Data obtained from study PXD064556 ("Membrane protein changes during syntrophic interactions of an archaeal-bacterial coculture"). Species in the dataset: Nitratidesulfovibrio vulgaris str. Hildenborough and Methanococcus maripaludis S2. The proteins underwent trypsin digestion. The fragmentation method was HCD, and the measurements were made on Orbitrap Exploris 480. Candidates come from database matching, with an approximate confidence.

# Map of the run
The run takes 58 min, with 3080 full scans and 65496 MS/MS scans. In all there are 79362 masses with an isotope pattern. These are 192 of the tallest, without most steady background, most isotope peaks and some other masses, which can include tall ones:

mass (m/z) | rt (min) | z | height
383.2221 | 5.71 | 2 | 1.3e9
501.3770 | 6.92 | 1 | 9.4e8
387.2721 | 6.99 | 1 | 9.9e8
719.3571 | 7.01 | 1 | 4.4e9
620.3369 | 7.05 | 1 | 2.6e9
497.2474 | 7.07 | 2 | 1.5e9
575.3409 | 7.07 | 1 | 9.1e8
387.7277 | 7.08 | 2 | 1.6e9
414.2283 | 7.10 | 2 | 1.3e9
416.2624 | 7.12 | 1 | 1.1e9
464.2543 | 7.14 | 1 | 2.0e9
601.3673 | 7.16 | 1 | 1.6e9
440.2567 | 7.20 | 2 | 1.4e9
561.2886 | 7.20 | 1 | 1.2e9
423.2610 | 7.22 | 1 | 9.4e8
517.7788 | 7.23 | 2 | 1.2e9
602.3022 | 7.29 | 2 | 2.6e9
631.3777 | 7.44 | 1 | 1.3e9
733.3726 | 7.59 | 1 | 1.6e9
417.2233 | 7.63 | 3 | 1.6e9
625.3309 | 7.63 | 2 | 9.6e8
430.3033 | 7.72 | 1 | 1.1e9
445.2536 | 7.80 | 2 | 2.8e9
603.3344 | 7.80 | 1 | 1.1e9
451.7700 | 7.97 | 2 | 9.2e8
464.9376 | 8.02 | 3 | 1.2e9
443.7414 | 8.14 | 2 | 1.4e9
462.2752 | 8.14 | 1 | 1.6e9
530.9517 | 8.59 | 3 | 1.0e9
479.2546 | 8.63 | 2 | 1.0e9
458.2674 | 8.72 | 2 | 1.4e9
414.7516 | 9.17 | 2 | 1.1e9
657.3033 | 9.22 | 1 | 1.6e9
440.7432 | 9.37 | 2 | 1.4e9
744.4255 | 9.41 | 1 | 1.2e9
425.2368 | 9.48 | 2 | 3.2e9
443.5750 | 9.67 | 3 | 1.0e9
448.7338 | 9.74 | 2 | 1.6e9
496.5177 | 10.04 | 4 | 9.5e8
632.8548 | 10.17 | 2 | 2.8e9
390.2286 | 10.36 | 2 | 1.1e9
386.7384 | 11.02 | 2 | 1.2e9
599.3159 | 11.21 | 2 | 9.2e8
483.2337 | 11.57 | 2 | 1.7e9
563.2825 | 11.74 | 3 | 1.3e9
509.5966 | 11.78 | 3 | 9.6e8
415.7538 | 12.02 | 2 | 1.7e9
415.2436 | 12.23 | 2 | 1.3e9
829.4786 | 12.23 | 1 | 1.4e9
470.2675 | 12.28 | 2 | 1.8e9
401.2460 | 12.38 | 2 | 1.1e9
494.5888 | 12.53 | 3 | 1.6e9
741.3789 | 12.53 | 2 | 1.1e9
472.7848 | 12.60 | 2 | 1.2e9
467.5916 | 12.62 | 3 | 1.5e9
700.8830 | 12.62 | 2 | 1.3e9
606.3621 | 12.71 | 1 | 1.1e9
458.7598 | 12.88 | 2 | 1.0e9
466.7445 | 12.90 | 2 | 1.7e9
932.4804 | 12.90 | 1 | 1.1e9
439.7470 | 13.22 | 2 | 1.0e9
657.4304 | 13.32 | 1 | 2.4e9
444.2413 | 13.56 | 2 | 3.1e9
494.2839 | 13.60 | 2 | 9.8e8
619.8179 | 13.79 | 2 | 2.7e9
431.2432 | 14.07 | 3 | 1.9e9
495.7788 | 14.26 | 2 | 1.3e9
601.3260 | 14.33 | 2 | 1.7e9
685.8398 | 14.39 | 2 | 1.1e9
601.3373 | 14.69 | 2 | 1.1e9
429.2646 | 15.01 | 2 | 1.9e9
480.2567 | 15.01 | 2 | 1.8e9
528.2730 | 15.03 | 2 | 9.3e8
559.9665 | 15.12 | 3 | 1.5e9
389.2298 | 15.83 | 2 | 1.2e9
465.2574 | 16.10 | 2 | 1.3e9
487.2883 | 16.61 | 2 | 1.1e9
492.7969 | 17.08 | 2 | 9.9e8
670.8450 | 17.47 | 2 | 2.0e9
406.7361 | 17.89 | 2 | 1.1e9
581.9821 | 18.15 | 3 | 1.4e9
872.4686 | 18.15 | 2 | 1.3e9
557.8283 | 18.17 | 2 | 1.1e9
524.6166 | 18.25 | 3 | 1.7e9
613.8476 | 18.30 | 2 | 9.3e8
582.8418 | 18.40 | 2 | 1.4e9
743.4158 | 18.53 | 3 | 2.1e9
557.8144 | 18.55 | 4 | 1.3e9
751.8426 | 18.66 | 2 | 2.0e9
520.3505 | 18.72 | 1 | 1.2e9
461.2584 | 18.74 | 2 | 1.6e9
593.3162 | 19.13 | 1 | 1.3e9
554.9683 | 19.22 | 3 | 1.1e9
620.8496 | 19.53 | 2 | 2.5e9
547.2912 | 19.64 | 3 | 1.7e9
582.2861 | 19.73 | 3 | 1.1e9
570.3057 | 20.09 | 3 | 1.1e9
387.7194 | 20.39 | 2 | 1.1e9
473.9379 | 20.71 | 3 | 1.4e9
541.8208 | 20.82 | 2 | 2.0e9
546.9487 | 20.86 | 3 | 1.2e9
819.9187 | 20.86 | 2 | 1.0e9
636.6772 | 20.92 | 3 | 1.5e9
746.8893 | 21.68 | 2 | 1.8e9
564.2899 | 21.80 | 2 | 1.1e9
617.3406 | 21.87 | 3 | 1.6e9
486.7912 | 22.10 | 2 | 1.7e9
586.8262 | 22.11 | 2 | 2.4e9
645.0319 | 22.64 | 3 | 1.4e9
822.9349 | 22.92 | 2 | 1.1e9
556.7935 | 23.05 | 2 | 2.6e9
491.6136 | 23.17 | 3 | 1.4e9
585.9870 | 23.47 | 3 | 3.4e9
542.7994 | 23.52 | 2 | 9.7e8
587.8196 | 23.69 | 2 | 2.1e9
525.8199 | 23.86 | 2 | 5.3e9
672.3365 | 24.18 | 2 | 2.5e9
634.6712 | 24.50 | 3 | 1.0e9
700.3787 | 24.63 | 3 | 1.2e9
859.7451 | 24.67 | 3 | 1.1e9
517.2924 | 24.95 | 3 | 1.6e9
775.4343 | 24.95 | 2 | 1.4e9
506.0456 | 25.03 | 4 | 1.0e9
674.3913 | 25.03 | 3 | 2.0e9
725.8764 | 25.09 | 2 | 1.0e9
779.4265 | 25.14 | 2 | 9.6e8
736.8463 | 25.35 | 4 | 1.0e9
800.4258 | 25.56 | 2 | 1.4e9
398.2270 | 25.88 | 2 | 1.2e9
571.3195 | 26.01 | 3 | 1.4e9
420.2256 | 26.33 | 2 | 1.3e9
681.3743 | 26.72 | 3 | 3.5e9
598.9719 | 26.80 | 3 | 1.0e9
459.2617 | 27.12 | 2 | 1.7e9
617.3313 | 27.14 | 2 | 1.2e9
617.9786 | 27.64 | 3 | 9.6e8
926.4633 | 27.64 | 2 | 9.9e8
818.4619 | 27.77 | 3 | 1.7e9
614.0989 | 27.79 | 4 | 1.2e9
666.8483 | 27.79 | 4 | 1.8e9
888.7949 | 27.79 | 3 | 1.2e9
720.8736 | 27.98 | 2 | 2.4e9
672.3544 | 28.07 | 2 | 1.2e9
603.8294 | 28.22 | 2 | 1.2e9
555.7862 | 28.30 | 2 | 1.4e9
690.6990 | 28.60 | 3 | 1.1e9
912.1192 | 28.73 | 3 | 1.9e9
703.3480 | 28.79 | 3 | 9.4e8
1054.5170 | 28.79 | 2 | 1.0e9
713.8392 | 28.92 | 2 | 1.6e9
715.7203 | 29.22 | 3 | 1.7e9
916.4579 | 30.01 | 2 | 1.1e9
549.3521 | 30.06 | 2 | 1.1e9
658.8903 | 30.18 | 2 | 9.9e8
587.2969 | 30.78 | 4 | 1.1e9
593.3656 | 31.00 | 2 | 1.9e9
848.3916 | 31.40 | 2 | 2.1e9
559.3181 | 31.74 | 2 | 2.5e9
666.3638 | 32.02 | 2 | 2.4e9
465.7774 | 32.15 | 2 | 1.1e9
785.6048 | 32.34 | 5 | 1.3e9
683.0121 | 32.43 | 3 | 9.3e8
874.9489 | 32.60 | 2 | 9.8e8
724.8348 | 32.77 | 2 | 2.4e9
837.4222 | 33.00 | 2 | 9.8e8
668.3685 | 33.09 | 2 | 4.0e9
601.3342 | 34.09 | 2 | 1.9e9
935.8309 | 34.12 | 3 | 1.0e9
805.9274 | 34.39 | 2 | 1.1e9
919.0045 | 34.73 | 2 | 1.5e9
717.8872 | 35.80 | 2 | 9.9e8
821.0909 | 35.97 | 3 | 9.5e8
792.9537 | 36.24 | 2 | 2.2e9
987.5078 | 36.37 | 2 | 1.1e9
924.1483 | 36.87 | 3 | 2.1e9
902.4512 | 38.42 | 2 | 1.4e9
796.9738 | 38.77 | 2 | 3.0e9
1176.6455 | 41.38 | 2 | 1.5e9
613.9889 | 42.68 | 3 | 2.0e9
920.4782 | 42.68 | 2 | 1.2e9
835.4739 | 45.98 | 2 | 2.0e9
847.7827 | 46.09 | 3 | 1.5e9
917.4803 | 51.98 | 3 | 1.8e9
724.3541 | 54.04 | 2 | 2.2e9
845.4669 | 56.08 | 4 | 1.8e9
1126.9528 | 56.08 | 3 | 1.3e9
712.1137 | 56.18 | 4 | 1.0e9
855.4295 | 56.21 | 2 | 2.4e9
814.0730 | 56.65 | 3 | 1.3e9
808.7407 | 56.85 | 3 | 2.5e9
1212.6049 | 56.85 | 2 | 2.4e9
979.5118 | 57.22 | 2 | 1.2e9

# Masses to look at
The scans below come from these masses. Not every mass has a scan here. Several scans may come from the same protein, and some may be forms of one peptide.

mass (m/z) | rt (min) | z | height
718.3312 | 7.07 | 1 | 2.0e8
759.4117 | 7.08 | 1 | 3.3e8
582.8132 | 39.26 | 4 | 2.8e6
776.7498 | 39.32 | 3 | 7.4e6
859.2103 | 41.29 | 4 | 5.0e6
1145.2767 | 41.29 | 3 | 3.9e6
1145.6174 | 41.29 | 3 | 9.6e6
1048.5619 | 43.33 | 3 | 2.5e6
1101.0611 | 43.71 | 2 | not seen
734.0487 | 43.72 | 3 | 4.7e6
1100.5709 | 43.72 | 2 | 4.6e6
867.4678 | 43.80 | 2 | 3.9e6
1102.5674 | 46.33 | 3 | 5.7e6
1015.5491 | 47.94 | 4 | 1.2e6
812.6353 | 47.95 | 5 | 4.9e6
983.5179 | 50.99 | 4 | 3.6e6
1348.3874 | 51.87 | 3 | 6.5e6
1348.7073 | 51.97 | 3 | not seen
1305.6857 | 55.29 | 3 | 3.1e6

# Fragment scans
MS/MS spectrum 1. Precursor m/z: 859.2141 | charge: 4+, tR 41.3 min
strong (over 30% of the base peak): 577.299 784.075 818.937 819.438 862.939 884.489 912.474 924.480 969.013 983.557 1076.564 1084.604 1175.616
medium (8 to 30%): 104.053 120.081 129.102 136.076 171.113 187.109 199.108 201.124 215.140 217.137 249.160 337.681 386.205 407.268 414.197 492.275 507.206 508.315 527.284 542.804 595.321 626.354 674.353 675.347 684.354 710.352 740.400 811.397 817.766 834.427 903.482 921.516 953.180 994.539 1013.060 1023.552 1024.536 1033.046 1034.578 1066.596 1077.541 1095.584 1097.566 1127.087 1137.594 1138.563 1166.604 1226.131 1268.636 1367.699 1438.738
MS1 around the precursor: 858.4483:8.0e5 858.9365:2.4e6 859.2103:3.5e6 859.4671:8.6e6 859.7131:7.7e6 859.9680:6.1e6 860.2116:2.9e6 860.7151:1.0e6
Likeliest peptide: KDLGYPPLVTPTSQIVGTQAVMNVLTDERYK, secure, 99%
Protein: Pyruvate carboxylase subunit B (pycB, Q6M0D1)
Peaks accounted for: y4 = 595.32, y4+++ = 199.11, y5 +D = 710.35, y6 +T = 811.40, y7 +L = 924.48, y8 +V = 1023.55, y9 +N = 1137.59, y10 +M = 1268.64, y11 +V = 1367.70, y11++ = 684.35, y12 +A = 1438.74, y14++ +TQ = 834.43, y15++ +G = 862.94, y16++ +V = 912.47, y17++ +I = 969.01, y18++ +Q = 1033.05, y19++ +S = 1076.56, y20++ +T = 1127.09, y21++ +P = 1175.62, y21+++ = 784.08, y22++ +T = 1226.13, y22+++ = 817.77, y26+++ = 953.18, b5 = 577.30, b6 +P = 674.35, b6++ = 337.68, b7++ +P = 386.21, b8 +L = 884.49, b9 +V = 983.56, b9++ = 492.28, b10 +T = 1084.60, b10++ = 542.80, y1-H2O = 129.10, y11-H2O++ = 675.35, y18-NH3++ = 1024.54, y21-H2O++ = 1166.60, b10-H2O = 1066.60, b14-H2O++ = 740.40, int(LG) = 171.11, int(VT) = 201.12, int(LT) = 215.14, int(PPLV) = 407.27, int(PTSQ) = 414.20, int(PPLVT) = 508.32, int(PTSQI) = 527.28, int(PTSQIV) = 626.35, imm. M = 104.05, imm. Y = 136.08

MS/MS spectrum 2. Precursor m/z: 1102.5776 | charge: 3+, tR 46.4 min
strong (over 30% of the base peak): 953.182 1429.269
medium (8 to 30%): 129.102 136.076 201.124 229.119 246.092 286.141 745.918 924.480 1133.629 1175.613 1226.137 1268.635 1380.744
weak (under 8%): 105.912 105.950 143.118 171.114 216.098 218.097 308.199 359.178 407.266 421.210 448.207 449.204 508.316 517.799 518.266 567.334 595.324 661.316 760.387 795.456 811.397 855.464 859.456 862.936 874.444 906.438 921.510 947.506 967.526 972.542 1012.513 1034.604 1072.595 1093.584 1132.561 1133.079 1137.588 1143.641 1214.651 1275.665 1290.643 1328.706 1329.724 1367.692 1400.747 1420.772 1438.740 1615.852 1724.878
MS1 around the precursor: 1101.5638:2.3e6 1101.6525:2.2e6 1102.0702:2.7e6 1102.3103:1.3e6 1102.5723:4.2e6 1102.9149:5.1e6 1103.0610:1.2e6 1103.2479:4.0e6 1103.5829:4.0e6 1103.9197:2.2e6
Against scan 1, this peptide measures about 128.12 Da lighter. Shared peaks include scan 1's y7, y9, y10, y11, y12, y15++, y21++ and y22++.
Likeliest peptide: DLGYPPLVTPTSQIVGTQAVMNVLTDERYK, secure, 99%
Protein: Pyruvate carboxylase subunit B (pycB, Q6M0D1)
Peaks accounted for: y4 = 595.32, y6 +TD = 811.40, y7 +L = 924.48, y9 +NV = 1137.59, y10 +M = 1268.64, y11 +V = 1367.69, y12 +A = 1438.74, y15 +GTQ = 1724.88, y15++ = 862.94, y21++ = 1175.61, y22++ +T = 1226.14, y23++ +V = 1275.67, y25++ +PL = 1380.74, y26++ +P = 1429.27, b2 +DL = 229.12, b3 +G = 286.14, b4 +Y = 449.20, b8 = 855.46, y1-H2O = 129.10, a2 = 201.12, a4 = 421.21, int(LG-CO) = 143.12, int(LG) = 171.11, int(SQ) = 216.10, int(PPL) = 308.20, int(PPLV) = 407.27, int(PPLVT) = 508.32, imm. Y = 136.08
Likely also present: NMITGASQADAAVLVVNVDDAK/2 at m/z 1101.56, with b2 = 246.09, b3 = 359.18, y4 = 448.21, y6 = 661.32, y7 = 760.39, y8 = 859.46, y9 = 972.54, y13 = 1328.71

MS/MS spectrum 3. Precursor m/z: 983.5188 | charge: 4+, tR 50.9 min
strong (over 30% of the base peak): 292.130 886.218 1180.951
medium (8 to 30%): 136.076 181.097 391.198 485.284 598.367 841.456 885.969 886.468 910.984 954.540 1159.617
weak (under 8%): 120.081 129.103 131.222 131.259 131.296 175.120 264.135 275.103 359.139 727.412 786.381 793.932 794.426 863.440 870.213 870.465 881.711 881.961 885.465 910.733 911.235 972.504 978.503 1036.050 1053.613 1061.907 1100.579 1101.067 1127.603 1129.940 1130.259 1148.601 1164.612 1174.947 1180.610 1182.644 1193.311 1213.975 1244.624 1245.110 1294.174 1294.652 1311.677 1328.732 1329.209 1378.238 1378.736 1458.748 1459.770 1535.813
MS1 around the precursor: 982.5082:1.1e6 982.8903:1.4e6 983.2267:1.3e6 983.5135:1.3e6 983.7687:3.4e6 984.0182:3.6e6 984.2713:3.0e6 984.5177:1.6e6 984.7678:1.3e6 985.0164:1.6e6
Likeliest peptide: YQVPGGM(ox)LSNLVSQLKEQGALDKFEEVLNEIPNVR, secure, 98%
Protein: Pyruvate carboxylase subunit B (pycB, Q6M0D1)
Peaks accounted for: y1 +R = 175.12, y4 +PNV = 485.28, y5 +I = 598.37, y6 +E = 727.41, y7 +N = 841.46, y8 +L = 954.54, y9 +V = 1053.61, y10 +E = 1182.64, y12 +FE = 1458.75, y13++ +K = 793.93, y18++ = 1036.05, y19++ +E = 1100.58, y20++ +K = 1164.61, y24++ = 1378.24, y31+++ = 1148.60, y32+++ +P = 1180.95, y32++++ = 885.97, y33+++ +V = 1213.98, y33++++ = 910.73, b2 +YQ = 292.13, b3 +V = 391.20, y11-NH3 = 1294.65, b2-NH3 = 275.10, a2 = 264.14, int(PGGM(ox)) = 359.14, imm. F = 120.08, imm. Y = 136.08, y13++ iso1 = 794.43, y32++++ iso1 = 886.22, y32++++ iso2 = 886.47, y33++++ iso1 = 910.98, y33++++ iso2 = 911.24, y24++ iso1 = 1378.74

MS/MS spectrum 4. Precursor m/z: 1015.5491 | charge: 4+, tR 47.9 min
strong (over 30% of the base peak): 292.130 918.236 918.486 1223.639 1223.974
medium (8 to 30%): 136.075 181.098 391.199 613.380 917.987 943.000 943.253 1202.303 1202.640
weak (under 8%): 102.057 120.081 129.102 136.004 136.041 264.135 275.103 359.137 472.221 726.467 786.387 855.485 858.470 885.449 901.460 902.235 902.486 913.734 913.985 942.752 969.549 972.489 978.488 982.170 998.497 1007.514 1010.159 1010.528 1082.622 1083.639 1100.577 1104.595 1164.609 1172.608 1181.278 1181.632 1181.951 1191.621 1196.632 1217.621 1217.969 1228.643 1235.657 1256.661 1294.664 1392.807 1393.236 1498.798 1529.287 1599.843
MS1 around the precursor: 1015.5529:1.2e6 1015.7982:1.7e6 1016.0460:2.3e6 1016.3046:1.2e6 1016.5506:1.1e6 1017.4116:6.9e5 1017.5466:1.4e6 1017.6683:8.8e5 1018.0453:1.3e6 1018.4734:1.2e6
Compared with scan 3, this peptide measures about 128.12 Da heavier. Shared peaks include scan 3's b2 and b3. Moved by the same mass, divided by the ion's charge: that scan's y32+++ to 1223.64 (y33+++ here), y32++++ to 917.99 (y33++++ here), y33+++ to 1256.66 (y34+++ here), y33++++ to 942.75 (y34++++ here).
Likeliest peptide: YQVPGGM(ox)LSNLVSQLKEQGALDKFEEVLNEIPNVRK, probable, 90%
Protein: Pyruvate carboxylase subunit B (pycB, Q6M0D1)
Peaks accounted for: y5 = 613.38, y6 +I = 726.47, y8 +NE = 969.55, y9 +L = 1082.62, y20++ = 1164.61, y21++ +K = 1228.64, y26++ = 1498.80, y33+++ = 1223.64, y33++++ = 917.99, y34+++ +V = 1256.66, y34++++ = 942.75, b2 +YQ = 292.13, b3 +V = 391.20, b32+++ = 1181.95, y1-H2O = 129.10, b2-NH3 = 275.10, b9-CH4SO = 885.45, a2 = 264.14, int(PGGM(ox)) = 359.14, int(PGGM(ox)L) = 472.22, imm. F = 120.08, imm. Y = 136.08, y33++++ iso1 = 918.24, y33++++ iso2 = 918.49, y34++++ iso1 = 943.00, y34++++ iso2 = 943.25, y33+++ iso1 = 1223.97

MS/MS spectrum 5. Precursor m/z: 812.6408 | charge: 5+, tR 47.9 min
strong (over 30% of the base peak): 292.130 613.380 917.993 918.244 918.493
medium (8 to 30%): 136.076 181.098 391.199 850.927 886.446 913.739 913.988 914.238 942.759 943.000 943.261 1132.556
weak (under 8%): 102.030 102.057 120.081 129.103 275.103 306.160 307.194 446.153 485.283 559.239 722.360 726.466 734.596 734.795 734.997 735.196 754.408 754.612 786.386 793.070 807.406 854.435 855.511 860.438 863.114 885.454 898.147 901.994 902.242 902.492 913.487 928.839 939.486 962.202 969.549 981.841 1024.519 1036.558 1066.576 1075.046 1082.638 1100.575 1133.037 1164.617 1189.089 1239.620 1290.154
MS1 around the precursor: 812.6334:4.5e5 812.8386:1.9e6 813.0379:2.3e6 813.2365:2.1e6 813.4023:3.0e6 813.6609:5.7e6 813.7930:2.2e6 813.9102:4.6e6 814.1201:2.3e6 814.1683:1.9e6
Same neutral mass as scan 4, in a different charge state and at about the same time. Recurring here: scan 4's b2, b3, y5, y6, y8, y9 and y20++.
Likeliest peptide: YQVPGGM(ox)LSNLVSQLKEQGALDKFEEVLNEIPNVRK, probable, 90%
Protein: Pyruvate carboxylase subunit B (pycB, Q6M0D1)
Peaks accounted for: y5 = 613.38, y5++ = 307.19, y6 +I = 726.47, y7 +E = 855.51, y8 +N = 969.55, y8++ = 485.28, y9 +L = 1082.64, y20++ = 1164.62, y24+++ = 928.84, y28+++ = 1066.58, y33^5 = 734.60, y34^5 +V = 754.41, b2 +YQ = 292.13, b3 +V = 391.20, y1-H2O = 129.10, b2-NH3 = 275.10, b9-CH4SO = 885.45, imm. F = 120.08, imm. Y = 136.08, y33^5 iso1 = 734.80, y33^5 iso2 = 735.00, y33^5 iso3 = 735.20, y34^5 iso1 = 754.61

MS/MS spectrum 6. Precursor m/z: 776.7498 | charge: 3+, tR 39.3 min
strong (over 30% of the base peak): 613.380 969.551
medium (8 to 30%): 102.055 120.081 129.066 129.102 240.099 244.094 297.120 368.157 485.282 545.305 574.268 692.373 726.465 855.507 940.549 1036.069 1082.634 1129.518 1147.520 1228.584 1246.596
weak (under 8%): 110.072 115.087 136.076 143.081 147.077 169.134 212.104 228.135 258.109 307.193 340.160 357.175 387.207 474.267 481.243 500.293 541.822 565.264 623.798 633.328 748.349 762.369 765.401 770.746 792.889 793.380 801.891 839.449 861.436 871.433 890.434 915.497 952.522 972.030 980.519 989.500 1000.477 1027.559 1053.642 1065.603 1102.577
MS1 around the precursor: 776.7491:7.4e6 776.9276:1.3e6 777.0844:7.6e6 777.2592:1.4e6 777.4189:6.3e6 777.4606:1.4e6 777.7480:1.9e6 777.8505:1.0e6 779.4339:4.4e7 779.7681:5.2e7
Relative to scan 4, the neutral mass is about 1730.94 Da lighter. The peaks in common include scan 4's y5, y6, y8 and y9.
Likeliest peptide: EQGALDKFEEVLNEIPNVRK, probable, 90%
Protein: Pyruvate carboxylase subunit B (pycB, Q6M0D1)
Peaks accounted for: y5 = 613.38, y5++ = 307.19, y6 +I = 726.47, y7 +E = 855.51, y8 +N = 969.55, y8++ = 485.28, y9 +L = 1082.63, y9++ = 541.82, y15++ = 915.50, y16++ +L = 972.03, y18++ +GA = 1036.07, b2 +EQ = 258.11, b10 = 1147.52, b10++ = 574.27, b11 +V = 1246.60, b11++ = 623.80, b14++ +LNE = 801.89, y1-H2O = 129.10, y8-NH3 = 952.52, y9-NH3 = 1065.60, y18-NH3++ = 1027.56, b2-H2O = 240.10, b3-H2O = 297.12, b4-H2O = 368.16, b5-H2O = 481.24, b8-H2O = 871.43, b9-H2O = 1000.48, b10-H2O = 1129.52, b10-H2O++ = 565.26, b11-H2O = 1228.58, b14-H2O++ = 792.89, b14-NH3++ = 793.38, a1 = 102.06, parent-H2O+++ = 770.75, int(GA) = 129.07, int(PN) = 212.10, int(LN) = 228.14, int(NE) = 244.09, int(LNE) = 357.18, imm. F = 120.08

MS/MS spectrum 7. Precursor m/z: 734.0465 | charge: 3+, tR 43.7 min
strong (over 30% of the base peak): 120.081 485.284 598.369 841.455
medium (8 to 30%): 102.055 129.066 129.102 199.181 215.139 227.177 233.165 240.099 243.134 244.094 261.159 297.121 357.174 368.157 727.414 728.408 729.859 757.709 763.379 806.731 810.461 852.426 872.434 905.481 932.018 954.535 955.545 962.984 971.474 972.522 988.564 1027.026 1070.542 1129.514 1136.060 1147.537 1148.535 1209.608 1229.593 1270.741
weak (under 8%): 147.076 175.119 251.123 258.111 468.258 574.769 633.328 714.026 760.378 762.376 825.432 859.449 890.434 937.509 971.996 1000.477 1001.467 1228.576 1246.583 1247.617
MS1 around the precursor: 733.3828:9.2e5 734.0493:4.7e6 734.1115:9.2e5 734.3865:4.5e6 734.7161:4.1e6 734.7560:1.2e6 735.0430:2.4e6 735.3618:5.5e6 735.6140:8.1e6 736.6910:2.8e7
Against scan 6, this peptide measures about 128.11 Da lighter. Recurring here: that scan's b2, b10 and b11. Moved by the same mass, divided by the ion's charge: scan 6's y6 to 598.37 (y5 here), y7 to 727.41 (y6 here), y8 to 841.46 (y7 here), y9 to 954.54 (y8 here), y18++ to 972.00 (y17++ here).
Likeliest peptide: EQGALDKFEEVLNEIPNVR, probable, 90%
Protein: Pyruvate carboxylase subunit B (pycB, Q6M0D1)
Peaks accounted for: y1 +R = 175.12, y4 +PNV = 485.28, y5 +I = 598.37, y6 +E = 727.41, y7 +N = 841.46, y8 +L = 954.54, y17++ = 972.00, b2 +EQ = 258.11, b10 = 1147.54, b11 +V = 1246.58, y4-NH3 = 468.26, y8-NH3 = 937.51, y18-H2O++ = 1027.03, b2-H2O = 240.10, b3-H2O = 297.12, b4-H2O = 368.16, b9-H2O = 1000.48, b9-NH3 = 1001.47, b10-H2O = 1129.51, b11-H2O = 1228.58, a1 = 102.06, int(GA) = 129.07, int(EI-CO) = 215.14, int(EI) = 243.13, int(NE) = 244.09, imm. F = 120.08, y8 iso1 = 955.55, b10 iso1 = 1148.54

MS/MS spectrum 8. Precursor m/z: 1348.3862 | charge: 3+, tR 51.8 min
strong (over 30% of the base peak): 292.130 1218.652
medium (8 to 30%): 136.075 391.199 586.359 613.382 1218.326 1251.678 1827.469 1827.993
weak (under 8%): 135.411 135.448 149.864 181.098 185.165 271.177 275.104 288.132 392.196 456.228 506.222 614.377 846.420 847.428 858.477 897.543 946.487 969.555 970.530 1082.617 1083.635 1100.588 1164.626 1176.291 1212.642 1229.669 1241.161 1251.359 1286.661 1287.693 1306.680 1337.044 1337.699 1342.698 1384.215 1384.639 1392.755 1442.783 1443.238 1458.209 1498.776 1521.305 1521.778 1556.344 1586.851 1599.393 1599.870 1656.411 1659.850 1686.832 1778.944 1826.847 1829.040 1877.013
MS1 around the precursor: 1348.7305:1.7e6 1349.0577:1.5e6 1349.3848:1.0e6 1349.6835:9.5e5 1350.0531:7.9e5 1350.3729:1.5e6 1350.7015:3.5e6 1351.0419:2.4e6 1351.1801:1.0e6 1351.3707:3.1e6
Against scan 4, the neutral mass is about 16.03 Da lighter. Shared peaks include scan 4's b2, b3, y5, y8, y9 and y20++.
Likeliest peptide: YQVPGGMLSNLVSQLKEQGALDKFEEVLNEIPNVRK, probable, 90%
Protein: Pyruvate carboxylase subunit B (pycB, Q6M0D1)
Peaks accounted for: y5 = 613.38, y8 +NEI = 969.56, y9 +L = 1082.62, y13 = 1586.85, y20++ = 1164.63, y24++ = 1392.76, y28++ = 1599.39, y33+++ = 1218.33, b2 +YQ = 292.13, b3 +V = 391.20, b8 = 846.42, b16++ = 858.48, b2-NH3 = 275.10, parent-NH3+++ = 1342.70, int(PGGML) = 456.23, imm. Y = 136.08
Likely also present: NIYDIVEVGM(ox)MEFNEPTIPQTIK/2 at m/z 1349.16, with y5 = 586.36, b7 = 847.43, y8 = 897.54, b8 = 946.49, y11 = 1287.69

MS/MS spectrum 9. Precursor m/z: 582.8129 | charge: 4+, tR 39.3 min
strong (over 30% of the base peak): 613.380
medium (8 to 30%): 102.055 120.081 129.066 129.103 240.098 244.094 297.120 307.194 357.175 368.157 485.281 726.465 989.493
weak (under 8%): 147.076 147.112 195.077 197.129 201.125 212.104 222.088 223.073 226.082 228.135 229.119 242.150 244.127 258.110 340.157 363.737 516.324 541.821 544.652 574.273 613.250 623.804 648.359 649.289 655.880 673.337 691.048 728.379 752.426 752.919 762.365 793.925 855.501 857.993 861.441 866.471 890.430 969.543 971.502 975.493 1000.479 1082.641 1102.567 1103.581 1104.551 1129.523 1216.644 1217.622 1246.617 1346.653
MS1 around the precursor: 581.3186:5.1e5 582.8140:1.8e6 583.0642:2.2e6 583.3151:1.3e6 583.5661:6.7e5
The same neutral mass as scan 6, in a different charge state and at about the same time. The peaks in common include scan 6's y5, y5++, y6, y7, y8, y8++, y9 and y9++.
Likeliest peptide: EQGALDKFEEVLNEIPNVRK, secure, 99%
Protein: Pyruvate carboxylase subunit B (pycB, Q6M0D1)
Peaks accounted for: y1 +K = 147.11, y4 +NVR = 516.32, y5 +P = 613.38, y5++ = 307.19, y6 +I = 726.47, y6++ = 363.74, y7 +E = 855.50, y8 +N = 969.54, y8++ = 485.28, y9 +L = 1082.64, y9++ = 541.82, y11++ +EV = 655.88, y13++ +FE = 793.93, y14++ +K = 857.99, y16+++ +LD = 648.36, y18+++ +GA = 691.05, b2 +EQ = 258.11, b10++ = 574.27, b11 +V = 1246.62, b11++ = 623.80, y1-H2O = 129.10, b2-H2O = 240.10, b3-H2O = 297.12, b4-H2O = 368.16, b9-H2O = 1000.48, b10-H2O = 1129.52, a1 = 102.06, int(GA) = 129.07, int(LD-CO) = 201.13, int(PN) = 212.10, int(NE-H2O) = 226.08, int(LN) = 228.14, int(LD) = 229.12, int(GAL) = 242.15, int(NE) = 244.09, imm. F = 120.08

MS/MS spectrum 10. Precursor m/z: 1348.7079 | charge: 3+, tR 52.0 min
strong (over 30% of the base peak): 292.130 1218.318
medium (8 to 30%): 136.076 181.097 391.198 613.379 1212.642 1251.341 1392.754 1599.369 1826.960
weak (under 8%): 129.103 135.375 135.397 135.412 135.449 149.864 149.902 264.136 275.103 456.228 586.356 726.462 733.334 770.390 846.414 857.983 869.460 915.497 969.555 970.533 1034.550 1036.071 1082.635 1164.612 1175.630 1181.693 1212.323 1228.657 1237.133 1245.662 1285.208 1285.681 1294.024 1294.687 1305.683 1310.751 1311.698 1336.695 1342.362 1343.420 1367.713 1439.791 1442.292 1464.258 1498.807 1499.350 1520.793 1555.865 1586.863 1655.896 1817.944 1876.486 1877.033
Likeliest peptide: YQVPGGMLSNLVSQLKEQGALDKFEEVLDEIPNVRK, uncertain, 60%
Protein: Pyruvate carboxylase subunit B (pycB, Q6M0D1) (or a close relative), if the peptide is right
Peaks accounted for: y5 = 613.38, y6 +I = 726.46, y8 +DE = 970.53, b2 +YQ = 292.13, b3 +V = 391.20, b7 = 733.33, b8 +L = 846.41, y1-H2O = 129.10, b2-NH3 = 275.10, b17-H2O = 1826.96, a2 = 264.14, int(PGGML) = 456.23, imm. Y = 136.08

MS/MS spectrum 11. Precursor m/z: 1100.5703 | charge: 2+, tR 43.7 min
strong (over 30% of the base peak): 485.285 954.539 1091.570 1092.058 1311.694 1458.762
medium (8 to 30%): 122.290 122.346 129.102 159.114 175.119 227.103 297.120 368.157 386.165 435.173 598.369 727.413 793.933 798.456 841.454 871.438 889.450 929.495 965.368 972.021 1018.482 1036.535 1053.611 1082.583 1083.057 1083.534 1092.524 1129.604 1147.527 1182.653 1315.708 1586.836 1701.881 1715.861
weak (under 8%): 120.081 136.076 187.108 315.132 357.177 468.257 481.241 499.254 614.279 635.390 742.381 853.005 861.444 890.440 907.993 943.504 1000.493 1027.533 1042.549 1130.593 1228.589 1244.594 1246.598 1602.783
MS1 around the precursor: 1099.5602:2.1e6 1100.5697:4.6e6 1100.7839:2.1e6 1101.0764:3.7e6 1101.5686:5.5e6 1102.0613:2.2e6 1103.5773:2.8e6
Same neutral mass as scan 7, in a different charge state and at about the same time. Shared peaks include scan 7's b10, b11, y1, y4, y5, y6, y7 and y8.
Likeliest peptide: EQGALDKFEEVLNEIPNVR, secure, 99%
Protein: Pyruvate carboxylase subunit B (pycB, Q6M0D1)
Peaks accounted for: y1 +R = 175.12, y4 +PNV = 485.29, y5 +I = 598.37, y6 +E = 727.41, y7 +N = 841.45, y8 +L = 954.54, y9 +V = 1053.61, y10 +E = 1182.65, y11 +E = 1311.69, y12 +F = 1458.76, y13 +K = 1586.84, y13++ = 793.93, y14 +D = 1701.88, y15++ +L = 907.99, y16++ +A = 943.50, y17++ +G = 972.02, b3 +EQG = 315.13, b4 +A = 386.17, b5 +L = 499.25, b6 +D = 614.28, b7 +K = 742.38, b8 +F = 889.45, b9 +E = 1018.48, b10 +E = 1147.53, b11 +V = 1246.60, b14 +LNE = 1602.78, b15 +I = 1715.86, y4-NH3 = 468.26, y18-NH3++ = 1027.53, b3-H2O = 297.12, b4-H2O = 368.16, b5-H2O = 481.24, b8-H2O = 871.44, b9-H2O = 1000.49, b11-H2O = 1228.59, a8 = 861.44, parent-H2O++ = 1091.57, parent-NH3++ = 1092.06, int(LNE) = 357.18, imm. F = 120.08

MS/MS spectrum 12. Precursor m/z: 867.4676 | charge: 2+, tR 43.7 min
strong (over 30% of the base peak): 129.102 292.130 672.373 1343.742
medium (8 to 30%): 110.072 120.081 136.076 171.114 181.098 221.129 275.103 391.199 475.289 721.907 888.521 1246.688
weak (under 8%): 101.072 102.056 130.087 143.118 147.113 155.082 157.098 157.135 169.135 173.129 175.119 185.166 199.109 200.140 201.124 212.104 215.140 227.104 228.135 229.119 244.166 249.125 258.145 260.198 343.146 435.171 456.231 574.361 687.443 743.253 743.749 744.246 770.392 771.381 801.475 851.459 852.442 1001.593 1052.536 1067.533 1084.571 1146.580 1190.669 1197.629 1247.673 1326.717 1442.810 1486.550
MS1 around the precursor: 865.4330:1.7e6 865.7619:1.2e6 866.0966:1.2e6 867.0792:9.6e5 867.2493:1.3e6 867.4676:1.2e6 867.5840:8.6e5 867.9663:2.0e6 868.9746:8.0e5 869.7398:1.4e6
Likeliest peptide: YQVPGGMLSNLVSQLK, secure, 99%
Protein: Pyruvate carboxylase subunit B (pycB, Q6M0D1)
Peaks accounted for: y1 +K = 147.11, y2 +L = 260.20, y4 +SQ = 475.29, y5 +V = 574.36, y6 +L = 687.44, y8 +SN = 888.52, y9 +L = 1001.59, y12 +GGM = 1246.69, y13 +P = 1343.74, y13++ = 672.37, y14 +V = 1442.81, y14++ = 721.91, b2 +YQ = 292.13, b3 +V = 391.20, y1-H2O = 129.10, y1-NH3 = 130.09, y13-NH3 = 1326.72, b2-NH3 = 275.10, int(PG) = 155.08, int(LS-CO) = 173.13, int(QV-CO) = 200.14, int(LS) = 201.12, int(PGG) = 212.10, int(QV) = 228.14, int(PGGM) = 343.15, int(PGGML) = 456.23, imm. Q = 101.07, imm. Y = 136.08

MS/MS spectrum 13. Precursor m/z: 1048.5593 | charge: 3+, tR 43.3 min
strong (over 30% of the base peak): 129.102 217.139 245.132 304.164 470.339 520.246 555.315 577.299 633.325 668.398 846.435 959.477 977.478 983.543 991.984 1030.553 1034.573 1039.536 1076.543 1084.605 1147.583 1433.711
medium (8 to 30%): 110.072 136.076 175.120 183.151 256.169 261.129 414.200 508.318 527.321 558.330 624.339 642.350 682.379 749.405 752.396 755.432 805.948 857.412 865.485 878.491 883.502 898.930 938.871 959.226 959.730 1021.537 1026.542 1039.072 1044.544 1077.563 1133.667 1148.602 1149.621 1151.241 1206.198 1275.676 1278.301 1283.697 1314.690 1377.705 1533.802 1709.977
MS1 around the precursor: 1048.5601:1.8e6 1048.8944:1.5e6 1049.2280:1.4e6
Likeliest peptide: KDLGYPPLVTPTSQIVGTQAVMNVLTDER isolated at M+1, secure, 99%
Protein: Pyruvate carboxylase subunit B (pycB, Q6M0D1)
Peaks accounted for: y1 +R = 175.12, y2 +E = 304.16, y4 +TD = 520.25, y5 +L = 633.33, y7 +NV = 846.44, y8 +M = 977.48, y9 +V = 1076.54, y10 +A = 1147.58, y13 +GTQ = 1433.71, y24++ = 1283.70, b5 = 577.30, b10 = 1084.61, b14++ = 749.41, b15++ +I = 805.95, b16 +V = 1709.98, y8-H2O = 959.48, int(PTSQ) = 414.20, int(PPLVT) = 508.32, imm. Y = 136.08

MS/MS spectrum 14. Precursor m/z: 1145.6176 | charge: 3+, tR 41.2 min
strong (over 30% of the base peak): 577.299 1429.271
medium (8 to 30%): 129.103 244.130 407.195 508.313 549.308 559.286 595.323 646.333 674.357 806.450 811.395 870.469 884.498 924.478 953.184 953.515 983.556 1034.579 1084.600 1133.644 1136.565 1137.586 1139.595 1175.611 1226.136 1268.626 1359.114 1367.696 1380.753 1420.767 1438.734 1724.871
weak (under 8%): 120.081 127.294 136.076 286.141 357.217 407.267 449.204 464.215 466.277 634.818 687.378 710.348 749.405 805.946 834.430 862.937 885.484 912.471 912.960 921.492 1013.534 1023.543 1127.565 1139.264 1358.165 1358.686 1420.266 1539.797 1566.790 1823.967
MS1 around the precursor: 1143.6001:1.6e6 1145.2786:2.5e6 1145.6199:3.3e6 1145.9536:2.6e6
Likeliest peptide: KDLGYPPLVTPTSQIVGTQAVMNVLTDERYK isolated at M+1, secure, 99%
Protein: Pyruvate carboxylase subunit B (pycB, Q6M0D1)
Peaks accounted for: y3 +RYK = 466.28, y4 +E = 595.32, y5 +D = 710.35, y6 +T = 811.40, y7 +L = 924.48, y8 +V = 1023.54, y9 +N = 1137.59, y10 +M = 1268.63, y10++ = 634.82, y11 +V = 1367.70, y12 +A = 1438.73, y13 +Q = 1566.79, y14++ +T = 834.43, y15 +G = 1724.87, y15++ = 862.94, y16 +V = 1823.97, y16++ = 912.47, y21++ = 1175.61, y22++ +T = 1226.14, y25++ +PLV = 1380.75, y26++ +P = 1429.27, b2 +KD = 244.13, b3 +L = 357.22, b5 +GY = 577.30, b6 +P = 674.36, b8 +PL = 884.50, b9 +V = 983.56, b10 +T = 1084.60, b14++ = 749.41, b15++ +I = 805.95, b27++ = 1420.27, y1-H2O = 129.10, y26-NH3++ = 1420.77, b5-H2O = 559.29, a5 = 549.31, parent-H2O+++ = 1139.26, parent-NH3+++ = 1139.60, int(DLG) = 286.14, int(PPLV) = 407.27, int(DLGY) = 449.20, int(PPLVT) = 508.31, imm. Y = 136.08, b15++ iso1 = 806.45

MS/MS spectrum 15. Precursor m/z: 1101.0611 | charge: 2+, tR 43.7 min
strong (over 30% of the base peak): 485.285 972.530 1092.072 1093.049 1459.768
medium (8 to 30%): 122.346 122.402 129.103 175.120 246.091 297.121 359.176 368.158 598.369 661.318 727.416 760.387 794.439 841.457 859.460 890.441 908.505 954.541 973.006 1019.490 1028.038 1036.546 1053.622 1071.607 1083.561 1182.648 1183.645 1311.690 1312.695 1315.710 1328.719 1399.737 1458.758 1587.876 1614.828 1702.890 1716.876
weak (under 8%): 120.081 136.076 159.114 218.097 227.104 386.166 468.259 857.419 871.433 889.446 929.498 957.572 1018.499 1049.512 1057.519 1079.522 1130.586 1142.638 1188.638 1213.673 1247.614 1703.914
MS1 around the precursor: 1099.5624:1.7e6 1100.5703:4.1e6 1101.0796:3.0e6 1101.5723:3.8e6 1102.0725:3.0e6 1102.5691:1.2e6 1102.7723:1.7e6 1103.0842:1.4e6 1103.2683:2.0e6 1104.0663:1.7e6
Likeliest peptide: EQGALDKFEEVLDEIPNVR, secure, 99%
Protein: Pyruvate carboxylase subunit B (pycB, Q6M0D1) (or a close relative)
Peaks accounted for: y1 +R = 175.12, y4 +PNV = 485.29, y5 +I = 598.37, y6 +E = 727.42, y10 = 1183.65, y11 +E = 1312.70, y12 +F = 1459.77, y13 +K = 1587.88, y13++ = 794.44, y14 +D = 1702.89, y17++ +GAL = 972.53, y18++ +Q = 1036.55, b4 = 386.17, b8 = 889.45, b9 +E = 1018.50, b15 = 1716.88, y4-NH3 = 468.26, y18-NH3++ = 1028.04, b3-H2O = 297.12, b4-H2O = 368.16, b8-H2O = 871.43, parent-H2O++ = 1092.07, imm. F = 120.08
Likely also present: NMITGASQADAAVLVVNVDDAK/2 at m/z 1101.56, with b2 = 246.09, b3 = 359.18, y6 = 661.32, y7 = 760.39, y8 = 859.46, y10 = 1071.61, y13 = 1328.72

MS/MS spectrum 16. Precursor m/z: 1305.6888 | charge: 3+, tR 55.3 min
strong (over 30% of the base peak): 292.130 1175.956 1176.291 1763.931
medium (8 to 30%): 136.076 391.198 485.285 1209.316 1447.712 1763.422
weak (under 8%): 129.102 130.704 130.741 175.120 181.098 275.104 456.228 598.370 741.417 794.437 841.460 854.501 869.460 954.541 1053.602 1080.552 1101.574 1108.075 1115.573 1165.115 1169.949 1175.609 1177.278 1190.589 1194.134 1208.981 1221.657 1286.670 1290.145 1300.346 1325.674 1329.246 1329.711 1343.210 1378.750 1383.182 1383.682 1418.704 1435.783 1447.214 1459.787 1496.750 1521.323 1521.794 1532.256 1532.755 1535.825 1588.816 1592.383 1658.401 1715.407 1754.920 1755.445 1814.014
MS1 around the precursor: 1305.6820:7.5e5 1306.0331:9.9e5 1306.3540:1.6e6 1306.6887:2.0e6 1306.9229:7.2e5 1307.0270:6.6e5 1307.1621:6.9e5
Relative to scan 3, the neutral mass is about 16.00 Da lighter. Recurring here: that scan's b2, b3, y1, y4, y5, y7, y8 and y9.
Likeliest peptide: YQVPGGMLSNLVSQLKEQGALDKFEEVLNEIPNVR, probable, 90%
Protein: Pyruvate carboxylase subunit B (pycB, Q6M0D1)
Peaks accounted for: y1 +R = 175.12, y4 +PNV = 485.29, y5 +I = 598.37, y7 +NE = 841.46, y8 +L = 954.54, y9 +V = 1053.60, b2 +YQ = 292.13, b3 +V = 391.20, b22++ = 1165.12, b2-NH3 = 275.10, int(PGGML) = 456.23, imm. Y = 136.08

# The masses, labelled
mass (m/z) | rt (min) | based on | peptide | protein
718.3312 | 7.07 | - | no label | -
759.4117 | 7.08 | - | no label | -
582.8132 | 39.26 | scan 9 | EQGALDKFEEVLNEIPNVRK | pycB
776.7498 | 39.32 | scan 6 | EQGALDKFEEVLNEIPNVRK | pycB
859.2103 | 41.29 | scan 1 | KDLGYPPLVTPTSQIVGTQAVMNVLTDERYK | pycB
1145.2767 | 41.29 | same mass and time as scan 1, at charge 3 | KDLGYPPLVTPTSQIVGTQAVMNVLTDERYK | pycB
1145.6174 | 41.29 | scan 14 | KDLGYPPLVTPTSQIVGTQAVMNVLTDERYK isolated at M+1 | pycB
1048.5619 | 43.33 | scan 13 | KDLGYPPLVTPTSQIVGTQAVMNVLTDER isolated at M+1 | pycB
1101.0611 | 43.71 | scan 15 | EQGALDKFEEVLDEIPNVR | pycB (or a close relative)
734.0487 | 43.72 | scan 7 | EQGALDKFEEVLNEIPNVR | pycB
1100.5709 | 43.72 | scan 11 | EQGALDKFEEVLNEIPNVR | pycB
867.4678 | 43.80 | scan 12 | YQVPGGMLSNLVSQLK | pycB
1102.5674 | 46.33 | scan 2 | DLGYPPLVTPTSQIVGTQAVMNVLTDERYK | pycB
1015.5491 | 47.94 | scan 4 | YQVPGGM(ox)LSNLVSQLKEQGALDKFEEVLNEIPNVRK | pycB
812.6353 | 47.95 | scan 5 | YQVPGGM(ox)LSNLVSQLKEQGALDKFEEVLNEIPNVRK | pycB
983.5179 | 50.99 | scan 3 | YQVPGGM(ox)LSNLVSQLKEQGALDKFEEVLNEIPNVR | pycB
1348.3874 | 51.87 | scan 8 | YQVPGGMLSNLVSQLKEQGALDKFEEVLNEIPNVRK | pycB
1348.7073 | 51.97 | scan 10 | YQVPGGMLSNLVSQLKEQGALDKFEEVLDEIPNVRK (uncertain) | pycB (or a close relative), if the peptide is right
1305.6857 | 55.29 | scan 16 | YQVPGGMLSNLVSQLKEQGALDKFEEVLNEIPNVR | pycB

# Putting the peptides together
- Scans 1, 2, 3, 4, 5, 6, 7, 8, 9, 11, 12, 13, 14, 15 and 16: 9 peptides of Pyruvate carboxylase subunit B (pycB, Q6M0D1). These scans cover residues 293-358 of its 569 residues. 1 of the peptides could also come from a close relative. Scan 10 may belong here too.